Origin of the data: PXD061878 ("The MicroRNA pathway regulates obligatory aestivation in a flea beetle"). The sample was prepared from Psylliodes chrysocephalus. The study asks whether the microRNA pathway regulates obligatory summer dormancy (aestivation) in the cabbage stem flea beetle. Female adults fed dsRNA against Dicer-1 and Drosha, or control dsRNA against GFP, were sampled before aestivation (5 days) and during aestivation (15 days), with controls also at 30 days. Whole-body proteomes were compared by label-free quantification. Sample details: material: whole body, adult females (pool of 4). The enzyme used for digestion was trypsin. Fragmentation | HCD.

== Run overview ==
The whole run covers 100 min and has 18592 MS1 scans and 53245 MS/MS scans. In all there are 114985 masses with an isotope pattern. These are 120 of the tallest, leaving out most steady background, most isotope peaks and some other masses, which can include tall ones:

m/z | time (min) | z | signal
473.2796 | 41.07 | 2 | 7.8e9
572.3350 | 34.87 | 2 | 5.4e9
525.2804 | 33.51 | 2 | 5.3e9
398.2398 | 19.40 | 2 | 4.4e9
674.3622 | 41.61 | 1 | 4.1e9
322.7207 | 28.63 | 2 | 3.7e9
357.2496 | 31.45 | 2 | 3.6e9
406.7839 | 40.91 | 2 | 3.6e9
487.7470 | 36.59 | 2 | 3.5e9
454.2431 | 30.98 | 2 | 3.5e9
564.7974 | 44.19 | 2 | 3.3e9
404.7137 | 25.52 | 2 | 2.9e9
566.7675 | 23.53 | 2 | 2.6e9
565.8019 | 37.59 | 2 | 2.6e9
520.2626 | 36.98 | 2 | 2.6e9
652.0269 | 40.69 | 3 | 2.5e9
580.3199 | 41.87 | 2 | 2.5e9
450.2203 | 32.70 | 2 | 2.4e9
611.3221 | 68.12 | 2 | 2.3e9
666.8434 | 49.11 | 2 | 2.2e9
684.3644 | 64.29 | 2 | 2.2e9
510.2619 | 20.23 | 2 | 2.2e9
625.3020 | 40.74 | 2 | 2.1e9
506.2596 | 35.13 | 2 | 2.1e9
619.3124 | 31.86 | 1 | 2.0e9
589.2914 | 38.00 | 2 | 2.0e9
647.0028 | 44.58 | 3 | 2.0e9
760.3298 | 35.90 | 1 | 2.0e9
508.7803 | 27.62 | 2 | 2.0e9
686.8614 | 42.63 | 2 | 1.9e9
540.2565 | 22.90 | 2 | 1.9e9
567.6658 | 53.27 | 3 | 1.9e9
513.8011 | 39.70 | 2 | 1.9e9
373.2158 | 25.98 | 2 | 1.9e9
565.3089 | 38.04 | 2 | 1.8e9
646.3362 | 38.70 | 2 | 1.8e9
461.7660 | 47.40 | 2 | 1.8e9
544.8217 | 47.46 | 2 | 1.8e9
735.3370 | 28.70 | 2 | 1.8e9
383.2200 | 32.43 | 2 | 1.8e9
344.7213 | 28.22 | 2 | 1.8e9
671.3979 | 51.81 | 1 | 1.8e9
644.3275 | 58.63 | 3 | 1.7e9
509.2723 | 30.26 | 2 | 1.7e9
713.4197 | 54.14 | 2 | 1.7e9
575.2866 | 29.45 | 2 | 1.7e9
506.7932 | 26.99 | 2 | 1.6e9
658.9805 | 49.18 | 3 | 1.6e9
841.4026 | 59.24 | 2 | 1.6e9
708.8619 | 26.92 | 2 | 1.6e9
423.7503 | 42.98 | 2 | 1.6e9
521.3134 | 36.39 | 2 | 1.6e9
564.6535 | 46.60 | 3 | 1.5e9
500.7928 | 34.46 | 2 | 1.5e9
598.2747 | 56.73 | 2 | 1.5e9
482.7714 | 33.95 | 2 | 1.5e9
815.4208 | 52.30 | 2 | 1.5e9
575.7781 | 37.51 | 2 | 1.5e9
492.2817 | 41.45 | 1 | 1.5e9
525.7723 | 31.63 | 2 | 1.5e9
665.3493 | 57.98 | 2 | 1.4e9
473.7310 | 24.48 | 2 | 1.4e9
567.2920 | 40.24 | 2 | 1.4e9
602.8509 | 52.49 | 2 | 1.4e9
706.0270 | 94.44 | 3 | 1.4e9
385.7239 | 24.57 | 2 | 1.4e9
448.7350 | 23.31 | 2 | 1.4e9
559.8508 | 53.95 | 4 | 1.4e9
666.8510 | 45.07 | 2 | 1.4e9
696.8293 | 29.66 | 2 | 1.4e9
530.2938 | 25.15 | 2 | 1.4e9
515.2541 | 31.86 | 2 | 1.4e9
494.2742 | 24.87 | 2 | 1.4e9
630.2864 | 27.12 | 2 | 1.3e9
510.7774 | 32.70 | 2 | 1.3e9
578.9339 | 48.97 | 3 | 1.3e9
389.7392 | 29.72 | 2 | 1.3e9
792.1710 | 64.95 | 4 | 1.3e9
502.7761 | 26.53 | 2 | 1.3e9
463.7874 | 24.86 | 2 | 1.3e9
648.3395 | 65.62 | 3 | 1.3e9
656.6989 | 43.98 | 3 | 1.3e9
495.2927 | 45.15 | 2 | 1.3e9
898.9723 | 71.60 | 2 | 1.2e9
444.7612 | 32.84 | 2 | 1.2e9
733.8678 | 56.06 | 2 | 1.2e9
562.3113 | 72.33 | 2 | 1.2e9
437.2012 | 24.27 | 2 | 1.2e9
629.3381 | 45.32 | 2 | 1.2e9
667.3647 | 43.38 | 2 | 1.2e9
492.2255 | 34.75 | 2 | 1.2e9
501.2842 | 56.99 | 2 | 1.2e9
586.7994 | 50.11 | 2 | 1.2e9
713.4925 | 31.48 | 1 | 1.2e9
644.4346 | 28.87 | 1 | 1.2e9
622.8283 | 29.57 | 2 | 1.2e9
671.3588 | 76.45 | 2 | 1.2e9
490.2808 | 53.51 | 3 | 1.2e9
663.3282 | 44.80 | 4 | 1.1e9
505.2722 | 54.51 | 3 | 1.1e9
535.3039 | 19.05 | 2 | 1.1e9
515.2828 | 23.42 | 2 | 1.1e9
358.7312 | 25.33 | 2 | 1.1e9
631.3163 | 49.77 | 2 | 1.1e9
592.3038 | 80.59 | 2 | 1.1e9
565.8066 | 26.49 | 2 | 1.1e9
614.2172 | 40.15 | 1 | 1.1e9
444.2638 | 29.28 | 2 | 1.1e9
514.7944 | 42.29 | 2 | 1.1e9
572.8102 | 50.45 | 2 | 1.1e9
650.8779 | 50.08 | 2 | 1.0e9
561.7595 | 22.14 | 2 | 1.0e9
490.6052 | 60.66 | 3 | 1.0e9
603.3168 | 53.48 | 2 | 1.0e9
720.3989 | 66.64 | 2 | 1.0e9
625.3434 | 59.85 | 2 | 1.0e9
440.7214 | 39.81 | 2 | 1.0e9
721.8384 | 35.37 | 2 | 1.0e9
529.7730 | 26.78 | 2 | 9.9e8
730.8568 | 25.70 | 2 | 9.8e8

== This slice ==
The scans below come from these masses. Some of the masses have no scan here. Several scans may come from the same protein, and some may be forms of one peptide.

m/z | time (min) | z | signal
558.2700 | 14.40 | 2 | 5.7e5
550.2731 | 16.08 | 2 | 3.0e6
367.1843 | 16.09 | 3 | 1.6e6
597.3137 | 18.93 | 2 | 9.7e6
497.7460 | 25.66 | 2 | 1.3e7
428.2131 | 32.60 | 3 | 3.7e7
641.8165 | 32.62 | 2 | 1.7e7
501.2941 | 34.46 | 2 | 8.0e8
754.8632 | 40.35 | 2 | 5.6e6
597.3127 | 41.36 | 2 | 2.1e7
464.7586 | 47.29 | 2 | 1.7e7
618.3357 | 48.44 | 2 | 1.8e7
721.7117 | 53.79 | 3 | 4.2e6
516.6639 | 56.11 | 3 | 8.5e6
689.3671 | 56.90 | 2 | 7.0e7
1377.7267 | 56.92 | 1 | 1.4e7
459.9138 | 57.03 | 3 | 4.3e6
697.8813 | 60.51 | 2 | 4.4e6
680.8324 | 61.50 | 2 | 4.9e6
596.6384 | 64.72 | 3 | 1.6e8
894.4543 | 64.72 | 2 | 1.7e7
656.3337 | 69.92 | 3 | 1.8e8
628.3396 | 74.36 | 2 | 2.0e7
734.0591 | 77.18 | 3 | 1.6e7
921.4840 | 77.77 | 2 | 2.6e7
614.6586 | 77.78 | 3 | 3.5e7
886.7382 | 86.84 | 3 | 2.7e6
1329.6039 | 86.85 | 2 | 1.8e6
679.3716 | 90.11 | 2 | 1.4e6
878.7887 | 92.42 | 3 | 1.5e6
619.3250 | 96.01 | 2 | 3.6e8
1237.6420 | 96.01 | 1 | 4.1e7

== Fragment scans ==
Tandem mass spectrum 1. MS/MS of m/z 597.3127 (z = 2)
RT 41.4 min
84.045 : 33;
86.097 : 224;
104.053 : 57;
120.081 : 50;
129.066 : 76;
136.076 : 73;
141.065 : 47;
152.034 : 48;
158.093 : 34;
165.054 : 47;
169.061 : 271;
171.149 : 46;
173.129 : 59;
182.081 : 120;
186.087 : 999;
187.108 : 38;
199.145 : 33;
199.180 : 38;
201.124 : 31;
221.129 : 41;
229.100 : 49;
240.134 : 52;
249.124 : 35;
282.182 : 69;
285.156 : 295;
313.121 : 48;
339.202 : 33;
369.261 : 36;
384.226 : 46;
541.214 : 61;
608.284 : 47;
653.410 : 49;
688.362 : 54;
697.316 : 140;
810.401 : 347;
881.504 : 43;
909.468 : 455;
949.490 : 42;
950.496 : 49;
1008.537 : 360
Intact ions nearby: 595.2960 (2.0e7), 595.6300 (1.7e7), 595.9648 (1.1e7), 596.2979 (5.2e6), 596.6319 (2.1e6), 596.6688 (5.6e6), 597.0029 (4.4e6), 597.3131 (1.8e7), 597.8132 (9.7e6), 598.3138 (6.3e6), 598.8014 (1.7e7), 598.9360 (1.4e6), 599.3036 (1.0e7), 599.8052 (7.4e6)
Peak annotations:
84.045,immonium Q-17
86.097,immonium L/I
104.053,immonium M
136.076,immonium Y
158.093,a2
169.061,b2-17
171.149,internal-VV-28
182.081,y1
186.087,b2
199.145,internal-VV
229.100,internal-PM
285.156,b3
313.121,y2
369.261,internal-VIR
384.226,b4
541.214,y4
653.410,b6
697.316,y5
810.401,y6
881.504,b8
909.468,y7
1008.537,y8
Peptide: GQVVIRPMMY
Chance of being right: 99%
Other candidates: none close

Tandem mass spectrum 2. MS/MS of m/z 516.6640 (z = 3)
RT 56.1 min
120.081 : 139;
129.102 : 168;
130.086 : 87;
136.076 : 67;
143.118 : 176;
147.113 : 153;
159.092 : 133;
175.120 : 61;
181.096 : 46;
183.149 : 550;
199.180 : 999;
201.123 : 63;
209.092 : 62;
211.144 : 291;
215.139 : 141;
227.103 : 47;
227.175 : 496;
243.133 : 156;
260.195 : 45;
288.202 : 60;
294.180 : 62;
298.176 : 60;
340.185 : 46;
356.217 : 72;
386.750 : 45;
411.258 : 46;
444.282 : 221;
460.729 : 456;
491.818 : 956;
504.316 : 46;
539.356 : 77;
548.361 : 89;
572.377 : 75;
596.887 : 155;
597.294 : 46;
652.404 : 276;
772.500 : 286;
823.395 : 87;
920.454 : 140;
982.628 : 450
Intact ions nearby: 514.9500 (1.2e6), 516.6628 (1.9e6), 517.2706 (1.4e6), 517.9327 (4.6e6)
Peak annotations:
129.102,y1-18
130.086,y1-17
147.113,y1
183.149,internal-PL-28
199.180,a2
201.123,internal-IS
209.092,internal-EP-18
211.144,internal-PL
215.139,internal-LE-28
227.103,internal-EP
227.175,b2
243.133,internal-LE
260.195,y2
298.176,internal-PIS
340.185,internal-LEP
356.217,b3
386.750,y7^2+
411.258,internal-LPIS
444.282,y4
491.818,y9^2+
539.356,y10-18^2+
548.361,y10^2+
572.377,y5
596.887,y11^2+
652.404,y12-18^2+
772.500,y7
982.628,y9
Peptide: LLEPLPISLKPSLK
Chance of being right: 99%
Other candidates: none close

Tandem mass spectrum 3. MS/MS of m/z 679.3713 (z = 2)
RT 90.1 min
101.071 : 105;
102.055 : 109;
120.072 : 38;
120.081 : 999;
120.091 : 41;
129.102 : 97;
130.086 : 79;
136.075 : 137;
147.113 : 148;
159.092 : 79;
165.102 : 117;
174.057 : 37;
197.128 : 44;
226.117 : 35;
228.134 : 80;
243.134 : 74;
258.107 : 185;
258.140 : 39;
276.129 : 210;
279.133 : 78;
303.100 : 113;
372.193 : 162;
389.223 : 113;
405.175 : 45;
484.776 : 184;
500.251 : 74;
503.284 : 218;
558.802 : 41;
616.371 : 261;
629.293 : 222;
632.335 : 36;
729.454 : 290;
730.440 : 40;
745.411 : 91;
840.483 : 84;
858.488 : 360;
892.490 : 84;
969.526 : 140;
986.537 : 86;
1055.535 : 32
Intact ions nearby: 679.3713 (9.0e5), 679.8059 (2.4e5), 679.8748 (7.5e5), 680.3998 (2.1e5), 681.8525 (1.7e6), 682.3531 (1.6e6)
Peak annotations:
101.071,immonium Q
102.055,immonium E
120.081,immonium F
129.102,y1-18
130.086,y1-17
147.113,y1
197.128,a2
228.134,internal-LN
243.134,internal-EL
258.107,internal-QE
372.193,b3
405.175,internal-FQE
484.776,y8-18^2+
500.251,b4
503.284,y4
558.802,y9-17^2+
616.371,y5
629.293,b5
729.454,y6
840.483,y7-18
858.488,y7
969.526,y8-17
986.537,y8
Peptide: [Gln->pyro-Glu]-QLFQELLNLEK
Chance of being right: 99%
Other candidates: none close

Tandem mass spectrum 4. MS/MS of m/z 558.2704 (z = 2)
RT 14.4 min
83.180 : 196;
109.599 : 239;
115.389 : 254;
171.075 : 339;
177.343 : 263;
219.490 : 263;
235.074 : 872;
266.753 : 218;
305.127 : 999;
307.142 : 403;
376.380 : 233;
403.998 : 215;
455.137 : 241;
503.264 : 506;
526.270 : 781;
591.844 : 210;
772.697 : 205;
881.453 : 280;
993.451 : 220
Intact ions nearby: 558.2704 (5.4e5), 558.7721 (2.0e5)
Peak annotations:
171.075,b2-64
235.074,b2
307.142,y2
503.264,y4
526.270,precursor-64^2+
881.453,y7
Peptide: SM[Oxidation]LQHPVC[Carbamidomethyl]K
Chance of being right: 90%
Other candidates: none close

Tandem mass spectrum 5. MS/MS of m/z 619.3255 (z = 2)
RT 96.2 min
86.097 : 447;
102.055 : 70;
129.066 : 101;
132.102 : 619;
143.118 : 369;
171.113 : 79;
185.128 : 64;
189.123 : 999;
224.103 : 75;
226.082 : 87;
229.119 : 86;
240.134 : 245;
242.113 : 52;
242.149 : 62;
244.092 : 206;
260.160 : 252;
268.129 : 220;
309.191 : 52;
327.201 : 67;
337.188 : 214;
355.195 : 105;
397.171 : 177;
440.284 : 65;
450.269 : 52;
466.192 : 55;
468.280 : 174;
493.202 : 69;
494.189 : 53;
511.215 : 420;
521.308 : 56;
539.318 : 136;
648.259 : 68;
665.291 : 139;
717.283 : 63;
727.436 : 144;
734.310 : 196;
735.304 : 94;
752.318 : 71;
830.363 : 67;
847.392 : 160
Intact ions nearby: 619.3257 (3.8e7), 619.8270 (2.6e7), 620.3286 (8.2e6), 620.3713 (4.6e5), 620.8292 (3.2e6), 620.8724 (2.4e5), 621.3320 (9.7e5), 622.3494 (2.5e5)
Peak annotations:
86.097,immonium L/I
102.055,immonium E
129.066,internal-AG
132.102,y1
171.113,y2-18
185.128,internal-LA
189.123,y2
224.103,internal-PGS-18
226.082,internal-EN-18
229.119,internal-VE
240.134,a3
242.113,internal-PGS
242.149,y3-18
244.092,internal-EN
260.160,y3
268.129,b3
355.195,internal-PGSI
397.171,b4
468.280,internal-PGSIL
493.202,b5-18
494.189,b5-17
511.215,b5
539.318,internal-PGSILA
648.259,b7-17
665.291,b7
727.436,y8
734.310,b8-18
752.318,b8
847.392,b9-18
Peptide: [Gln->pyro-Glu]-QGVENPGSILAGL
Chance of being right: 99%
Other candidates: none close

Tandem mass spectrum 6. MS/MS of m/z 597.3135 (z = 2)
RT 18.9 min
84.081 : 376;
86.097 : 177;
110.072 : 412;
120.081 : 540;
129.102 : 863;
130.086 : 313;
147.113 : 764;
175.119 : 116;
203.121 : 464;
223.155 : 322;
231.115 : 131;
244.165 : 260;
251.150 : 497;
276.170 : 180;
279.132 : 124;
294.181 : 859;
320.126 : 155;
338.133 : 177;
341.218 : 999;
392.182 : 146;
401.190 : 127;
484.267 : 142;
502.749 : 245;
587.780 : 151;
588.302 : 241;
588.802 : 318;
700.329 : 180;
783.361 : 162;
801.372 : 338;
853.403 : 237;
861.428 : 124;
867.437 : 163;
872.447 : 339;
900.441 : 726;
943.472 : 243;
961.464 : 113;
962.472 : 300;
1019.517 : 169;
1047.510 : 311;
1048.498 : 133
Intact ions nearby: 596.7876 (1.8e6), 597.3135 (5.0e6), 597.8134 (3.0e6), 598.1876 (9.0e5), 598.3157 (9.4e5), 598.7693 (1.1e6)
Peak annotations:
84.081,immonium K-17
120.081,immonium F
129.102,y1-18
130.086,y1-17
147.113,y1
276.170,y2-18
294.181,y2
392.182,b7-18^2+
401.190,b7^2+
588.302,precursor-18^2+
588.802,precursor-17^2+
700.329,b6
783.361,b7-18
801.372,b7
872.447,a8
900.441,b8
1019.517,a9
1047.510,b9
Peptide: RVGEEETVFK
Chance of being right: 80%
Other candidates: none close

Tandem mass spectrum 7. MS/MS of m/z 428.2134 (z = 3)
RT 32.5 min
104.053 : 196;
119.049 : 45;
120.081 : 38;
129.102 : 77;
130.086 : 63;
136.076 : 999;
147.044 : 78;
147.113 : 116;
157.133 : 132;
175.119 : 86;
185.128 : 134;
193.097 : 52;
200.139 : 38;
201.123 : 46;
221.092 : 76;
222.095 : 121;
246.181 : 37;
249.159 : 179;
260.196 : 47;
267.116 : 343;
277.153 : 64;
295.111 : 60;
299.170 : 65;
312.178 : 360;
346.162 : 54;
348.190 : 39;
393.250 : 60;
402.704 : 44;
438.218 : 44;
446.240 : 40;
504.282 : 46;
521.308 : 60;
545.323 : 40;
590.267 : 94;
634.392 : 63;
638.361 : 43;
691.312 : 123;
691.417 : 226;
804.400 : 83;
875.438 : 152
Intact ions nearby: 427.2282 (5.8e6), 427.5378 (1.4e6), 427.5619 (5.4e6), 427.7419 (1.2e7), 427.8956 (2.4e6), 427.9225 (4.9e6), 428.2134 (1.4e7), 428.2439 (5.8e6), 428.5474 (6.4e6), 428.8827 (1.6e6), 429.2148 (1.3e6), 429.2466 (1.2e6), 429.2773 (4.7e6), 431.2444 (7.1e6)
Peak annotations:
104.053,immonium M
136.076,immonium Y
157.133,internal-IA-28
175.119,y1
185.128,internal-IA
249.159,internal-YI-28
267.116,a2
277.153,internal-YI
295.111,b2
312.178,y2
346.162,y5^2+
348.190,internal-YIA
402.704,y6^2+
438.218,y7^2+
590.267,y4
691.312,y5
804.400,y6
875.438,y7
Peptide: MYIALTYDHR
Chance of being right: 99%
Other candidates: none close

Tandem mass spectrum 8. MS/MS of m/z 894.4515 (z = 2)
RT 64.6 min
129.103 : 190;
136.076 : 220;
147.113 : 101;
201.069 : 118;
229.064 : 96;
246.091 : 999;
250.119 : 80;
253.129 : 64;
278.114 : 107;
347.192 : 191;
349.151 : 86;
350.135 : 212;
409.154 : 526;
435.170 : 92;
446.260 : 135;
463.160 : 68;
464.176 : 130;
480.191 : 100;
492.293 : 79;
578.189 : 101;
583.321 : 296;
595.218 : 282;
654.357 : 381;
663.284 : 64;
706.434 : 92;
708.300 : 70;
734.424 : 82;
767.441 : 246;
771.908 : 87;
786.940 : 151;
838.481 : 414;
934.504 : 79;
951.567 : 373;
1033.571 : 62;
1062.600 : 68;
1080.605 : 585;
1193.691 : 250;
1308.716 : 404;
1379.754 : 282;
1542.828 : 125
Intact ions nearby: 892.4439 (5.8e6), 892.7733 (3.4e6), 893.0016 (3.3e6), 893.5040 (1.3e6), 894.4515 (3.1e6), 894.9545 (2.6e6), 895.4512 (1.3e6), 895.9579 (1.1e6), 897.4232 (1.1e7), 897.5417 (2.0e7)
Peak annotations:
129.103,y1-18
136.076,immonium Y
147.113,y1
229.064,b2-17
246.091,b2
250.119,internal-NY-28
278.114,internal-NY
347.192,y3
349.151,internal-NYA
350.135,internal-YAD
409.154,b3
446.260,y4
463.160,b4-17
464.176,internal-NYAD
480.191,b4
578.189,b5-17
583.321,y5
595.218,b5
654.357,y6
708.300,b6
767.441,y7
771.908,y14^2+
838.481,y8
951.567,y9
1062.600,y10-18
1080.605,y10
1193.691,y11
1308.716,y12
1379.754,y13
1542.828,y14
Peptide: MNYADIELAIAHVAEK
Chance of being right: 99%
Other candidates: none close

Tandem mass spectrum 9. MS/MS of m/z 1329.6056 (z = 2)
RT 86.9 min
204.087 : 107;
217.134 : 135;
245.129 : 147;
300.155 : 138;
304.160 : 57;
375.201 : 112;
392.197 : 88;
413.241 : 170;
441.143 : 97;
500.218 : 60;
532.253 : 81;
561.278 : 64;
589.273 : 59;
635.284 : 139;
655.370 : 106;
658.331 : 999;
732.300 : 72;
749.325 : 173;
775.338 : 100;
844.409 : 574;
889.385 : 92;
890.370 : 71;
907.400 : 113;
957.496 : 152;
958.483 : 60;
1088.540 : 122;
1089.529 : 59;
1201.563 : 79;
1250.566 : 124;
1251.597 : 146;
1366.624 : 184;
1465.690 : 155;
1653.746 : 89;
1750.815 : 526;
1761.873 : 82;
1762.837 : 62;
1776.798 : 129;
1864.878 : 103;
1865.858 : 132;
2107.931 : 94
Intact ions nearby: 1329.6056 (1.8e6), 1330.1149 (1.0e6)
Peak annotations:
217.134,internal-PF-28
245.129,internal-PF
304.160,y2
375.201,y3
392.197,internal-PFF
500.218,internal-PGMVD
532.253,b5-18
561.278,y4
589.273,b6-18
635.284,internal-PFFGGE
658.331,y5
775.338,b8-18
844.409,y6
889.385,b9-18
890.370,b9-17
907.400,b9
957.496,y7
1088.540,y8
1201.563,y20^2+
1251.597,y9
1366.624,y10
1465.690,y11
1653.746,y13
1750.815,y14
1864.878,y15
2107.931,y18
Peptide: GTPFFGGENPGMVDYMIWPWAER as its M+1 isotope
Chance of being right: 99%
Other candidates: none close

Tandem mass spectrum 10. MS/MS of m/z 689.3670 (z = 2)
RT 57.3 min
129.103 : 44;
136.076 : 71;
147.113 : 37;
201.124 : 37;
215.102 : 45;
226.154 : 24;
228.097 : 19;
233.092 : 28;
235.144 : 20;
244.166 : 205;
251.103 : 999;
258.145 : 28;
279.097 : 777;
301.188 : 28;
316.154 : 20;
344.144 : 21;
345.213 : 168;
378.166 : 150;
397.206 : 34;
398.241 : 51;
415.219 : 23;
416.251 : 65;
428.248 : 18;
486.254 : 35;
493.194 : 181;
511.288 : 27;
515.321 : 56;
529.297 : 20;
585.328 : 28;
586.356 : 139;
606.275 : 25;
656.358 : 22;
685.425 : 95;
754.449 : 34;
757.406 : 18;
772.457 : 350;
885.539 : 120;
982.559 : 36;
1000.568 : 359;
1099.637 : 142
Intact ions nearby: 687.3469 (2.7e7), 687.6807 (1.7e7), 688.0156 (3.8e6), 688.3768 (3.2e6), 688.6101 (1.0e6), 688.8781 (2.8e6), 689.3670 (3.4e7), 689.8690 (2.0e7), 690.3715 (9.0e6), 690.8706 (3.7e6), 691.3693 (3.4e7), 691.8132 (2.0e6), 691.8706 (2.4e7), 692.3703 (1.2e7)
Peak annotations:
129.103,y1-18
136.076,immonium Y
147.113,y1
201.124,internal-IS
215.102,internal-VD
226.154,y2-18
244.166,y2
251.103,a2
258.145,internal-SVA
279.097,b2
345.213,y3
378.166,b3
398.241,y4-18
415.219,internal-VDIS
416.251,y4
493.194,b4
515.321,y5
586.356,y6
606.275,b5
685.425,y7
754.449,y8-18
772.457,y8
885.539,y9
982.559,y10-18
1000.568,y10
1099.637,y11
Peptide: DYVDISVAVATPK
Chance of being right: 99%
Other candidates: none close

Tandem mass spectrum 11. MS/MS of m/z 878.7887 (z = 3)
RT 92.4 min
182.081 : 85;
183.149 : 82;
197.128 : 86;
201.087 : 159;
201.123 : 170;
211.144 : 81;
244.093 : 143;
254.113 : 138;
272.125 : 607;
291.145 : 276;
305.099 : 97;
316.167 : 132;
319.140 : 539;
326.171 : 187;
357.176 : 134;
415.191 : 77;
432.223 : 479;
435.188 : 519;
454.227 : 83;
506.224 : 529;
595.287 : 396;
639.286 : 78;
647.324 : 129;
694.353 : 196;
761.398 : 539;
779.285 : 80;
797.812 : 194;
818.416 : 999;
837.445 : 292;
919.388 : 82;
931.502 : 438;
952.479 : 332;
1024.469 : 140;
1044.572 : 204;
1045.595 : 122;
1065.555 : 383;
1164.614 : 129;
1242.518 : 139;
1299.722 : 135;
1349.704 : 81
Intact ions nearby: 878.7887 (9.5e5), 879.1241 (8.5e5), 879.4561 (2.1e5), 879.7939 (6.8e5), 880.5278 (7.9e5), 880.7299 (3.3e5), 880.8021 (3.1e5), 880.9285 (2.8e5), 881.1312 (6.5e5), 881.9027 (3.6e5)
Peak annotations:
201.087,b2
254.113,b3-18
272.125,b3
357.176,internal-LQD
435.188,b4
506.224,b5
837.445,y7
952.479,y8
1065.555,y9
1349.704,y12
Peptide: [Formyl]-ATAYALQDQPVVNAVIDGTDILYR
Chance of being right: 40%
Other candidates: none close

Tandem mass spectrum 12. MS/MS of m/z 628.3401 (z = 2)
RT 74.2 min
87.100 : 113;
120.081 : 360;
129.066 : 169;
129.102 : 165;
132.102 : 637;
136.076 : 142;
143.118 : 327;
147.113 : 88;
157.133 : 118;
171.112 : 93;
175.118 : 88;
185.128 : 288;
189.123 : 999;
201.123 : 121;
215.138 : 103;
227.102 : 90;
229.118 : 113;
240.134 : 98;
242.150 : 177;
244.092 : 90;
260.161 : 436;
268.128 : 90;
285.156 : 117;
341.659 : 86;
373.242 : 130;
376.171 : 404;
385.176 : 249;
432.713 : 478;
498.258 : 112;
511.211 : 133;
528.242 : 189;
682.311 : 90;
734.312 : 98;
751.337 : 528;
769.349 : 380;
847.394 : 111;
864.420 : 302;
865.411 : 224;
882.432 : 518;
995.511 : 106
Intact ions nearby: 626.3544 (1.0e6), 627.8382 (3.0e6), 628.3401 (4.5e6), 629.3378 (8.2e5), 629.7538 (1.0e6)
Peak annotations:
129.066,internal-AG
132.102,y1
157.133,internal-LA-28
171.112,y2-18
185.128,internal-LA
189.123,y2
201.123,internal-SI
229.118,internal-VE
242.150,y3-18
244.092,internal-EN
260.161,y3
268.128,b3-17
285.156,b3
373.242,y4
511.211,b5-17
528.242,b5
682.311,b7
751.337,b8-18
769.349,b8
864.420,b9-18
865.411,b9-17
882.432,b9
995.511,b10
Peptide: QGVENPGSILAGL as its M+1 isotope
Chance of being right: 99%
Other candidates: none close

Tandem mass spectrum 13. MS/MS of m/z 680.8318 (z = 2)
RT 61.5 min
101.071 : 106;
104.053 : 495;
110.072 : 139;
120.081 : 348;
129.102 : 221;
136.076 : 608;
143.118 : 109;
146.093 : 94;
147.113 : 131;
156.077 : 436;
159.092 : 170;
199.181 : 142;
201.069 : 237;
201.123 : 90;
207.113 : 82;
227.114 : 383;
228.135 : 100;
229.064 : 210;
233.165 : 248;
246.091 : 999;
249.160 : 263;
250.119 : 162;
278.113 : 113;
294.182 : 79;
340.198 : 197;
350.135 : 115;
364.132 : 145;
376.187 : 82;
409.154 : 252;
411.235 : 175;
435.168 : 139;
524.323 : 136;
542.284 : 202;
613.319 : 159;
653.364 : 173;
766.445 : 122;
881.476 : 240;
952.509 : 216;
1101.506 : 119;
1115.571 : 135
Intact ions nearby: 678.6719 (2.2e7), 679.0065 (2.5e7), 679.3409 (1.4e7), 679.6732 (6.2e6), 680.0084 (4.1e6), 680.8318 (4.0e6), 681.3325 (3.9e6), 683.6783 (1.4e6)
Against scan 8, the neutral mass is about 427.24 Da lighter. Shared peaks include scan 8's b2 and b3. Moved by the same mass: scan 8's y5 to 156.077 (y1 here), y6 to 227.114 (y2 here), y7 to 340.198 (y3 here), y8 to 411.235 (y4 here), y9 to 524.323 (y5 here).
Peak annotations:
104.053,immonium M
110.072,immonium H
136.076,immonium Y
156.077,y1
227.114,y2
229.064,b2-17
246.091,b2
250.119,internal-NY-28
278.113,internal-NY
340.198,y3
350.135,internal-YAD
409.154,b3
411.235,y4
524.323,y5
653.364,y6
766.445,y7
881.476,y8
952.509,y9
1115.571,y10
Peptide: MNYADIELAIAH
Chance of being right: 99%
Other candidates: none close

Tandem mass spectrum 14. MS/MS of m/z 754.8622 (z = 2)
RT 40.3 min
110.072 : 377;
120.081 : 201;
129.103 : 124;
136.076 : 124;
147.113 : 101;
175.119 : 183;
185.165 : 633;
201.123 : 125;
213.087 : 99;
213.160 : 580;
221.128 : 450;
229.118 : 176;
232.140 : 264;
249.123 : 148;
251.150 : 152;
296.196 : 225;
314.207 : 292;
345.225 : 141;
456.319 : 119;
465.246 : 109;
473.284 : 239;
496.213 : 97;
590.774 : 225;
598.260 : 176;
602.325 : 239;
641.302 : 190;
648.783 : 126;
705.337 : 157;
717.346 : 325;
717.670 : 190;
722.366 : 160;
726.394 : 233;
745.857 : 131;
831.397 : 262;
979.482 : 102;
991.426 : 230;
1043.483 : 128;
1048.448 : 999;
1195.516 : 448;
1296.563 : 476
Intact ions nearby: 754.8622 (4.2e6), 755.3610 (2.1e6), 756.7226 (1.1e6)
Peak annotations:
120.081,immonium F
175.119,y1
185.165,a2
213.160,b2
221.128,internal-TF-28
232.140,y2
249.123,internal-TF
296.196,b3-18
314.207,b3
345.225,y3
473.284,y5
496.213,y9^2+
598.260,y11^2+
602.325,y6
648.783,y12^2+
717.346,y7
745.857,precursor-18^2+
831.397,y8
991.426,y9
1048.448,y10
1195.516,y11
1296.563,y12
Peptide: VLTFGC[Carbamidomethyl]NDEGALGR
Chance of being right: 99%
Other candidates: none close

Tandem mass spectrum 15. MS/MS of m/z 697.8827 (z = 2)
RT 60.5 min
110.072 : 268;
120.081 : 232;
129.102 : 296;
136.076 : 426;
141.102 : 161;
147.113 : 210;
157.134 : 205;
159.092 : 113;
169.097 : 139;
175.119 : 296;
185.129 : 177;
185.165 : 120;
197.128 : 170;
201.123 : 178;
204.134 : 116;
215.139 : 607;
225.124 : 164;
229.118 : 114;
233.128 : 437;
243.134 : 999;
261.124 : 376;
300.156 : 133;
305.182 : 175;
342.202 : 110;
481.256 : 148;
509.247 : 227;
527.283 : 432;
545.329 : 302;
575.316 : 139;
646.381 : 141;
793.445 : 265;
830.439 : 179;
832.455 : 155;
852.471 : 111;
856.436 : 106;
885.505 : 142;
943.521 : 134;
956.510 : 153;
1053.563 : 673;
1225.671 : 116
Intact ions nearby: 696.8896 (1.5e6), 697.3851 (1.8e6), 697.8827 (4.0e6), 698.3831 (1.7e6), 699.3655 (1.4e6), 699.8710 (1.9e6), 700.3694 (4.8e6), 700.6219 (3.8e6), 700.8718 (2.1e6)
Peak annotations:
120.081,immonium F
129.102,y1-18
136.076,immonium Y
147.113,y1
197.128,internal-VP
201.123,internal-LS
215.139,a2
225.124,b2-18
233.128,internal-PY-28
243.134,b2
261.124,internal-PY
300.156,internal-TPT
342.202,b3
527.283,y9^2+
545.329,y5
646.381,y6
793.445,y7
956.510,y8
1053.563,y9
Peptide: ELVPYFTPTLSK
Chance of being right: 99%
Other candidates: none close

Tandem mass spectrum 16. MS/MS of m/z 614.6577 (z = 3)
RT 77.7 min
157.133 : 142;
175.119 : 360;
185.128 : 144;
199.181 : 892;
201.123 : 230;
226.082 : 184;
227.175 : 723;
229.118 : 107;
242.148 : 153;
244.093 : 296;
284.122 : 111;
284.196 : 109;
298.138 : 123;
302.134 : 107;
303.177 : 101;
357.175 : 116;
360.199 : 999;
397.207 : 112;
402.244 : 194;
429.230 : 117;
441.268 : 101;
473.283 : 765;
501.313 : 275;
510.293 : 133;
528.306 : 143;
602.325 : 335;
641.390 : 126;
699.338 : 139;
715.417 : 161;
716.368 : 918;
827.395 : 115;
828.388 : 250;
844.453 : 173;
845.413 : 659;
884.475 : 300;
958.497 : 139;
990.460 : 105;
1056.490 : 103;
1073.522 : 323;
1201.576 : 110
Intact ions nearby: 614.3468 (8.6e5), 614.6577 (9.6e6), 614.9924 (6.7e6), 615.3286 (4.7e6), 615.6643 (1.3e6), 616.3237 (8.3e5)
Peak annotations:
175.119,y1
199.181,a2
201.123,internal-SL
227.175,b2
229.118,internal-DL
242.148,internal-LQ
244.093,internal-QD
284.122,internal-VDS-18
302.134,internal-VDS
303.177,y2
357.175,internal-LQD
360.199,y3
441.268,b4
473.283,y4
510.293,b5-18
528.306,b5
602.325,y5
641.390,b6
699.338,y6-17
716.368,y6
827.395,y7-18
828.388,y7-17
845.413,y7
884.475,b8
958.497,y8
1056.490,y9-17
1073.522,y9
1201.576,y10
Peptide: LLVDSLQDLENELGQR
Chance of being right: 99%
Other candidates: none close

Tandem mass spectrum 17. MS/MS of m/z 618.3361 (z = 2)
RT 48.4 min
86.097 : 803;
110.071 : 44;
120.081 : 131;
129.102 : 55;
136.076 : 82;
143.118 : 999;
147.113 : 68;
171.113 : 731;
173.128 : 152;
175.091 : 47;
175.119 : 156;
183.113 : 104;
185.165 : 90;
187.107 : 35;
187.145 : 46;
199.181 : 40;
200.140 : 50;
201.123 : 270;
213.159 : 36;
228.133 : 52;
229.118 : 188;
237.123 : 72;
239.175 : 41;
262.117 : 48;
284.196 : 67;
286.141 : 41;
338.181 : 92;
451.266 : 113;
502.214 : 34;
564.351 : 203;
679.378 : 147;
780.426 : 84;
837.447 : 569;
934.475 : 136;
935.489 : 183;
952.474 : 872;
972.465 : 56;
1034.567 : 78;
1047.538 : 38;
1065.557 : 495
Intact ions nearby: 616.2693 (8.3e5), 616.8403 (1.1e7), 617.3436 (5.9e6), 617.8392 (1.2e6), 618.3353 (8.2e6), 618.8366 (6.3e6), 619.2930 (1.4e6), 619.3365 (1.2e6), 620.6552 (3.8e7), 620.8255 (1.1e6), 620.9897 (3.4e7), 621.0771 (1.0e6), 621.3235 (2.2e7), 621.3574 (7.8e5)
Peak annotations:
86.097,immonium L/I
136.076,immonium Y
143.118,a2
171.113,b2
175.119,y1
185.165,internal-VI-28
201.123,internal-ID-28
213.159,internal-VI
229.118,internal-ID
284.196,b3
286.141,internal-IDG
338.181,y2
451.266,y3
564.351,y4
679.378,y5
780.426,y6
837.447,y7
952.474,y8
1047.538,y9-18
1065.557,y9
Peptide: AVIDGTDILYR
Chance of being right: 99%
Other candidates: none close

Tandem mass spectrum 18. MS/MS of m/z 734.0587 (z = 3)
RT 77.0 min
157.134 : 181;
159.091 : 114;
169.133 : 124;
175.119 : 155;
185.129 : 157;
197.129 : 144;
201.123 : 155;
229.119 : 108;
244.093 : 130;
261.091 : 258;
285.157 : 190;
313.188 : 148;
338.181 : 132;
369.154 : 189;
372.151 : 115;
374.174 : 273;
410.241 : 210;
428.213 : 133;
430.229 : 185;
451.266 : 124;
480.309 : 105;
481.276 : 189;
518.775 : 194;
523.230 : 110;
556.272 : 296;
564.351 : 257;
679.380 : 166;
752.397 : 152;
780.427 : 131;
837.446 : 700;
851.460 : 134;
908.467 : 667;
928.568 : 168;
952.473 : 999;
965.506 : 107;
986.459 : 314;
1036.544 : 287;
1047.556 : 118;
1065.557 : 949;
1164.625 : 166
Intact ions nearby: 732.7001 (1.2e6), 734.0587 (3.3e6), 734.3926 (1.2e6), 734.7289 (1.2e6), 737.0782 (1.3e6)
Against scan 17, the neutral mass is about 964.50 Da heavier. The peaks in common include that scan's y2, y3, y4, y5, y6, y7, y8 and y9.
Peak annotations:
157.134,a2
169.133,internal-PV-28
175.119,y1
185.129,b2
197.129,internal-PV
201.123,internal-ID-28
229.119,internal-ID
244.093,internal-QD
285.157,internal-VNA
313.188,b3
338.181,y2
372.151,internal-QDQ
410.241,internal-PVVN
428.213,b4
451.266,y3
481.276,internal-PVVNA
556.272,b5
564.351,y4
679.380,y5
752.397,b7
780.427,y6
837.446,y7
851.460,b8
952.473,y8
965.506,b9
1036.544,b10
1047.556,y9-18
1065.557,y9
1164.625,y10
Peptide: ALQDQPVVNAVIDGTDILYR
Chance of being right: 99%
Other candidates: none close

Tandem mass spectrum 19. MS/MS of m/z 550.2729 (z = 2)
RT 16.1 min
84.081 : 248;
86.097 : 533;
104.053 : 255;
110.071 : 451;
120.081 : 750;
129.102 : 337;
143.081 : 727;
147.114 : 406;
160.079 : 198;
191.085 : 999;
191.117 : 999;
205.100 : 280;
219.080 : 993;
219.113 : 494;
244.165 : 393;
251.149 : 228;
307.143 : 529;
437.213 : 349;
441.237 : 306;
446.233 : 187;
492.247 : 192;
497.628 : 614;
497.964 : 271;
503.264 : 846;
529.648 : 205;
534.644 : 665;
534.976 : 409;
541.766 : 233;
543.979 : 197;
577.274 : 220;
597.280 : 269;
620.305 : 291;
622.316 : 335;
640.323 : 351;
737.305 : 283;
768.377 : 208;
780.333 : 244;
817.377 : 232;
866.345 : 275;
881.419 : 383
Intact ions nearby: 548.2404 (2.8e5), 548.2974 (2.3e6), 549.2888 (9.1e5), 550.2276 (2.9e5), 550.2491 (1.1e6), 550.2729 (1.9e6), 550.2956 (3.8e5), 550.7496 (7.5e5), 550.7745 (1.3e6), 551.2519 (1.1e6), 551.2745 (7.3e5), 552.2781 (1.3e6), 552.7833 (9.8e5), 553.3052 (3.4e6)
Compared with scan 4, this peptide measures about 15.99 Da lighter. The peaks in common include that scan's y2 and y4. Shifted by that mass: scan 4's b2 to 219.080.
Peak annotations:
84.081,immonium K-17
86.097,immonium L/I
104.053,immonium M
110.071,immonium H
129.102,y1-18
147.114,y1
191.085,a2
219.080,b2
307.143,y2
441.237,y7^2+
503.264,y4
597.280,b5
640.323,y5
768.377,y6
Peptide: SMLQHPVC[Carbamidomethyl]K
Chance of being right: 99%
Other candidates: none close

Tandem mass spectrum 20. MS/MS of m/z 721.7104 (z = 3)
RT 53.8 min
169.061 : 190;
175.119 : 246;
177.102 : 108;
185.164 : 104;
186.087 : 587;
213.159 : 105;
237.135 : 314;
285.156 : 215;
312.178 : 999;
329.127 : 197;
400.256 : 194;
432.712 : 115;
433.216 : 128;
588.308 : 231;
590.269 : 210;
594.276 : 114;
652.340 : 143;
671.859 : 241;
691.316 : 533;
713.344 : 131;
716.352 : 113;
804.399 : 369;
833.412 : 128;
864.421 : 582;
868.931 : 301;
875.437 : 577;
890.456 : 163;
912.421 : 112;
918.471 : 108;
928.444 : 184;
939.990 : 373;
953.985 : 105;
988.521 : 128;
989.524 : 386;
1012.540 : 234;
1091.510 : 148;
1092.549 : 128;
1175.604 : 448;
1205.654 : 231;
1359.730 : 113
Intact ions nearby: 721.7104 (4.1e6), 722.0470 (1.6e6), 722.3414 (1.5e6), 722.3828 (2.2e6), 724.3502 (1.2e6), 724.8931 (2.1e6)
Compared with scan 7, the neutral mass is about 880.49 Da heavier. The peaks in common include that scan's y1, y2, y4, y5, y6 and y7. Moved by the same mass: scan 7's b2 to 1175.604 (b10 here).
Peak annotations:
169.061,b2-17
175.119,y1
185.164,internal-VI-28
186.087,b2
213.159,internal-VI
285.156,b3
312.178,y2
588.308,b10^2+
590.269,y4
671.859,b12-17^2+
691.316,y5
804.399,y6
875.437,y7
890.456,y14^2+
939.990,y15^2+
988.521,y8
989.524,y16^2+
1012.540,b9
1175.604,b10
1359.730,b12
Peptide: GQVVIRPMMYIALTYDHR
Chance of being right: 99%
Other candidates: none close

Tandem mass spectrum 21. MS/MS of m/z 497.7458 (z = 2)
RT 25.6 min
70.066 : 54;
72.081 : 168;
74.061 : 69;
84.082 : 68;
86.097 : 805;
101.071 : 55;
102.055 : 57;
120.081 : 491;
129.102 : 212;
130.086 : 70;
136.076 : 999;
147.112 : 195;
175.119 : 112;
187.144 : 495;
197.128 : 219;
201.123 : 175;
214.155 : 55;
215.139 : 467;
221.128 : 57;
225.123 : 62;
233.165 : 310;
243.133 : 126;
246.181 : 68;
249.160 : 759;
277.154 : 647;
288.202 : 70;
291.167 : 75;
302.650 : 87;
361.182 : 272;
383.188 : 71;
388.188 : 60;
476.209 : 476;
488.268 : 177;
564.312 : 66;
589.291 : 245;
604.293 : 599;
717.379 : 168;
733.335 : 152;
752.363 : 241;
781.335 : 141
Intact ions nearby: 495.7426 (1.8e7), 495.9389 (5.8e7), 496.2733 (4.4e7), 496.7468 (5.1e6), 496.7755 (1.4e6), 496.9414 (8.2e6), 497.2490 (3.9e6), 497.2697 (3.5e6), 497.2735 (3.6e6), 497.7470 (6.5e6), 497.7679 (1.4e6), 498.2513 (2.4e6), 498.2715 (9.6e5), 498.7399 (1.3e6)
Peak annotations:
86.097,immonium L/I
102.055,a1
136.076,immonium Y
175.119,y1
215.139,a2
225.123,b2-18
243.133,b2
249.160,internal-LY-28
277.154,internal-LY
361.182,y3
388.188,b3-18
476.209,y4
589.291,y5
752.363,y6
Peptide: ELYIDGER
Chance of being right: 90%
Other candidates: none close

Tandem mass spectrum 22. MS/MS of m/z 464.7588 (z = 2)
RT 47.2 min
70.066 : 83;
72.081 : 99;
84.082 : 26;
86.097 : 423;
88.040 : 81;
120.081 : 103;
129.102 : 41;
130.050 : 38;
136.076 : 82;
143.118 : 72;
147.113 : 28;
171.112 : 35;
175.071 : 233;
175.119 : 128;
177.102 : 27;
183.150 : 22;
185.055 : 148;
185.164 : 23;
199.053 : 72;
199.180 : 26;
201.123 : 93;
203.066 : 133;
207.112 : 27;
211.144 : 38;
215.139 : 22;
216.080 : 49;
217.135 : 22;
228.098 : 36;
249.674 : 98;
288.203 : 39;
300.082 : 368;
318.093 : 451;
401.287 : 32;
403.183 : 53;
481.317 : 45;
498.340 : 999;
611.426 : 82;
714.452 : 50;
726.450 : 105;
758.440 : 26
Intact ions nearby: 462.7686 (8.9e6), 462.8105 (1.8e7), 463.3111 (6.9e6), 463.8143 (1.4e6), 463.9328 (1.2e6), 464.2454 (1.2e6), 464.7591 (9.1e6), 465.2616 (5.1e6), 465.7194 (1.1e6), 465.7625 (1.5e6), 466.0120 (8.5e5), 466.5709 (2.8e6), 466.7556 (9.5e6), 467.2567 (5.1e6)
Peak annotations:
70.066,immonium P
86.097,immonium L/I
88.040,a1
175.071,a2
175.119,y1
183.150,internal-IP-28
185.055,b2-18
203.066,b2
211.144,internal-IP
249.674,y4^2+
288.203,y2
300.082,b3-18
318.093,b3
401.287,y3
481.317,y4-17
498.340,y4
611.426,y5
726.450,y6
Peptide: DSDIPLLR
Chance of being right: 99%
Other candidates: none close

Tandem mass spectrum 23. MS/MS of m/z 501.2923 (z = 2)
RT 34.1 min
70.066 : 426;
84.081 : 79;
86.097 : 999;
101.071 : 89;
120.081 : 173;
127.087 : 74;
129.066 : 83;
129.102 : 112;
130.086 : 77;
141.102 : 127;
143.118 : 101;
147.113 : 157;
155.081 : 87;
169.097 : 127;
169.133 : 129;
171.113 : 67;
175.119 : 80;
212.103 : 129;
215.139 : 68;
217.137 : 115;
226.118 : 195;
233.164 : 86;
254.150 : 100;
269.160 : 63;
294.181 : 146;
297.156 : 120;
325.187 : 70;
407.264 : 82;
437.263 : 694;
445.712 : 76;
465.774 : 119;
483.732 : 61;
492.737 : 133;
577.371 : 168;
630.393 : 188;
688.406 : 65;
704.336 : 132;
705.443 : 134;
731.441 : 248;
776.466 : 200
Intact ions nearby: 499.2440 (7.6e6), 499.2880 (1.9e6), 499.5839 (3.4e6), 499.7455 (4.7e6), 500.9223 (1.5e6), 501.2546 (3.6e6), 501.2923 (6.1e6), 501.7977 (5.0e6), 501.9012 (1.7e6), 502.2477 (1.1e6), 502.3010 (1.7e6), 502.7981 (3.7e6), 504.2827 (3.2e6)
Peak annotations:
70.066,immonium P
84.081,immonium K-17
86.097,immonium L/I
101.071,a2
120.081,immonium F
127.087,internal-GP-28
129.066,b2
129.102,y1-18
130.086,y1-17
141.102,internal-PA-28
143.118,internal-GI-28
147.113,y1
155.081,internal-GP
169.097,internal-PA
171.113,internal-GI
226.118,b3
269.160,a4
294.181,y2
297.156,b4
407.264,y3
437.263,y8^2+
465.774,y9^2+
577.371,y5
688.406,y6-17
776.466,y7
Peptide: AGPAQGILFK
Chance of being right: 99%
Other candidates: none close

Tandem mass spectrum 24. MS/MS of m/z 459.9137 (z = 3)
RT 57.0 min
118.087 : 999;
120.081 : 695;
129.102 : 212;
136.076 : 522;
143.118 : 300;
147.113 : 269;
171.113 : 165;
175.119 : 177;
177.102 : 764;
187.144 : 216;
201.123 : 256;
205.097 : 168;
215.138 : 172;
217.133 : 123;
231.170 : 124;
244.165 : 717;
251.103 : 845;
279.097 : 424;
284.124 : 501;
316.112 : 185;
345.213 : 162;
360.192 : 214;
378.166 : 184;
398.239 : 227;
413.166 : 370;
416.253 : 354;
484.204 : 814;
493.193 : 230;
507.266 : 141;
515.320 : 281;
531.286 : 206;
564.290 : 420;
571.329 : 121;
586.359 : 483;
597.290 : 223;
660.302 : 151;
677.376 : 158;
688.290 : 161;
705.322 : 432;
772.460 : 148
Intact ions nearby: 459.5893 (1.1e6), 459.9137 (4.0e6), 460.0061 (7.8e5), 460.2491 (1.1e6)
Same neutral mass as scan 10, at another charge and at about the same time. Shared peaks include that scan's b4, y1, y2, y3, y4, y5, y6 and y8.
Peak annotations:
129.102,y1-18
136.076,immonium Y
147.113,y1
244.165,y2
251.103,a2
279.097,b2
345.213,y3
378.166,b3
398.239,y4-18
416.253,y4
493.193,b4
515.320,y5
586.359,y6
772.460,y8
Peptide: DYVDISVAVATPK
Chance of being right: 99%
Other candidates: none close

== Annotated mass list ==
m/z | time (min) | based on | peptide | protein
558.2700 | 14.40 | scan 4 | SM[Oxidation]LQHPVC[Carbamidomethyl]K | Uncharacterized protein (A0A9P0CQY9)
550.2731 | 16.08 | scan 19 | SMLQHPVC[Carbamidomethyl]K | Uncharacterized protein (A0A9P0CQY9)
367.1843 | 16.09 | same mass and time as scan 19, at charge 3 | SMLQHPVC[Carbamidomethyl]K | Uncharacterized protein (A0A9P0CQY9)
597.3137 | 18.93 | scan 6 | RVGEEETVFK (uncertain) | -
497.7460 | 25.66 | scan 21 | ELYIDGER | Uncharacterized protein (A0A9P0CQY9)
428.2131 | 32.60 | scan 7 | MYIALTYDHR | Dihydrolipoyllysine-residue succinyltransferase component of 2-oxoglutarate dehydrogenase complex, mitochondrial (A0A9P0DBL7)
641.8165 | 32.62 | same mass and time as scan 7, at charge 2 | MYIALTYDHR | Dihydrolipoyllysine-residue succinyltransferase component of 2-oxoglutarate dehydrogenase complex, mitochondrial (A0A9P0DBL7)
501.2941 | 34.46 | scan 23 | AGPAQGILFK | Uncharacterized protein (A0A9P0CQY9)
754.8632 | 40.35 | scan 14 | VLTFGC[Carbamidomethyl]NDEGALGR | RCC1-like domain-containing protein (A0A9P0CKC7)
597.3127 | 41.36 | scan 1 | GQVVIRPMMY | Dihydrolipoyllysine-residue succinyltransferase component of 2-oxoglutarate dehydrogenase complex, mitochondrial (A0A9P0DBL7)
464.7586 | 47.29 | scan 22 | DSDIPLLR | Uncharacterized protein (A0A9P0CQY9)
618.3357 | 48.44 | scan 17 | AVIDGTDILYR | Dihydrolipoyllysine-residue succinyltransferase component of 2-oxoglutarate dehydrogenase complex, mitochondrial (A0A9P0DBL7)
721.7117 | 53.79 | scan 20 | GQVVIRPMMYIALTYDHR | Dihydrolipoyllysine-residue succinyltransferase component of 2-oxoglutarate dehydrogenase complex, mitochondrial (A0A9P0DBL7)
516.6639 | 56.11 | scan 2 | LLEPLPISLKPSLK | RCC1-like domain-containing protein (A0A9P0CKC7)
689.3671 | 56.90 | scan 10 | DYVDISVAVATPK | Dihydrolipoyllysine-residue succinyltransferase component of 2-oxoglutarate dehydrogenase complex, mitochondrial (A0A9P0DBL7)
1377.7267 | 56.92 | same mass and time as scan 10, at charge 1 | DYVDISVAVATPK | Dihydrolipoyllysine-residue succinyltransferase component of 2-oxoglutarate dehydrogenase complex, mitochondrial (A0A9P0DBL7)
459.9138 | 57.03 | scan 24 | DYVDISVAVATPK | Dihydrolipoyllysine-residue succinyltransferase component of 2-oxoglutarate dehydrogenase complex, mitochondrial (A0A9P0DBL7)
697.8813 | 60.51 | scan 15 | ELVPYFTPTLSK | RCC1-like domain-containing protein (A0A9P0CKC7)
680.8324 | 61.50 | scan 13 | MNYADIELAIAH | Dihydrolipoyllysine-residue succinyltransferase component of 2-oxoglutarate dehydrogenase complex, mitochondrial (A0A9P0DBL7)
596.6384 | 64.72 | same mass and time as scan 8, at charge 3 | MNYADIELAIAHVAEK | Dihydrolipoyllysine-residue succinyltransferase component of 2-oxoglutarate dehydrogenase complex, mitochondrial (A0A9P0DBL7)
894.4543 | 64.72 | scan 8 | MNYADIELAIAHVAEK | Dihydrolipoyllysine-residue succinyltransferase component of 2-oxoglutarate dehydrogenase complex, mitochondrial (A0A9P0DBL7)
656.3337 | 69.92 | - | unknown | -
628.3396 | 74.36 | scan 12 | QGVENPGSILAGL as its M+1 isotope | Dihydrolipoyllysine-residue succinyltransferase component of 2-oxoglutarate dehydrogenase complex, mitochondrial (A0A9P0DBL7)
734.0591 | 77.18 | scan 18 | ALQDQPVVNAVIDGTDILYR | Dihydrolipoyllysine-residue succinyltransferase component of 2-oxoglutarate dehydrogenase complex, mitochondrial (A0A9P0DBL7)
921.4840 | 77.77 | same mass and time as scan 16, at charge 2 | LLVDSLQDLENELGQR | Uncharacterized protein (A0A9P0CQY9)
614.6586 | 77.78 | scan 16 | LLVDSLQDLENELGQR | Uncharacterized protein (A0A9P0CQY9)
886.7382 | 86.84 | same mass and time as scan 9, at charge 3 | GTPFFGGENPGMVDYMIWPWAER as its M+1 isotope | Uncharacterized protein (A0A9P0CQY9)
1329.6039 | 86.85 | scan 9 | GTPFFGGENPGMVDYMIWPWAER as its M+1 isotope | Uncharacterized protein (A0A9P0CQY9)
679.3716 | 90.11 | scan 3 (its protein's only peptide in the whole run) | [Gln->pyro-Glu]-QLFQELLNLEK | GTP-binding protein Di-Ras2 (A0A9P0GGF6) (rests on one peptide)
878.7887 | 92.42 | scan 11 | [Formyl]-ATAYALQDQPVVNAVIDGTDILYR (only a guess) | Dihydrolipoyllysine-residue succinyltransferase component of 2-oxoglutarate dehydrogenase complex, mitochondrial (A0A9P0DBL7), if the peptide is right
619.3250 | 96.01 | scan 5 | [Gln->pyro-Glu]-QGVENPGSILAGL | Dihydrolipoyllysine-residue succinyltransferase component of 2-oxoglutarate dehydrogenase complex, mitochondrial (A0A9P0DBL7)
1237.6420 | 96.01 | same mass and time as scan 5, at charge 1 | [Gln->pyro-Glu]-QGVENPGSILAGL | Dihydrolipoyllysine-residue succinyltransferase component of 2-oxoglutarate dehydrogenase complex, mitochondrial (A0A9P0DBL7)

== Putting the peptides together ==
- Scans 1, 5, 7, 8, 10, 12, 13, 17, 18, 20 and 24: 9 peptides of Dihydrolipoyllysine-residue succinyltransferase component of 2-oxoglutarate dehydrogenase complex, mitochondrial (PSYICH_LOCUS15619, A0A9P0DBL7). These scans cover residues 319-351, 364-379, 434-451 and 467-479 of its 479 residues. Scan 11 may belong here too.
- Scans 2, 14 and 15: 3 peptides of RCC1-like domain-containing protein (PSYICH_LOCUS2684, A0A9P0CKC7). These scans cover residues 93-106, 233-246 and 284-295 of its 435 residues.
- Scans 4, 9, 16, 19, 21, 22 and 23: 6 peptides of Uncharacterized protein (PSYICH_LOCUS5086, A0A9P0CQY9). These scans cover residues 115-124, 141-179, 195-202 and 207-223 of its 243 residues.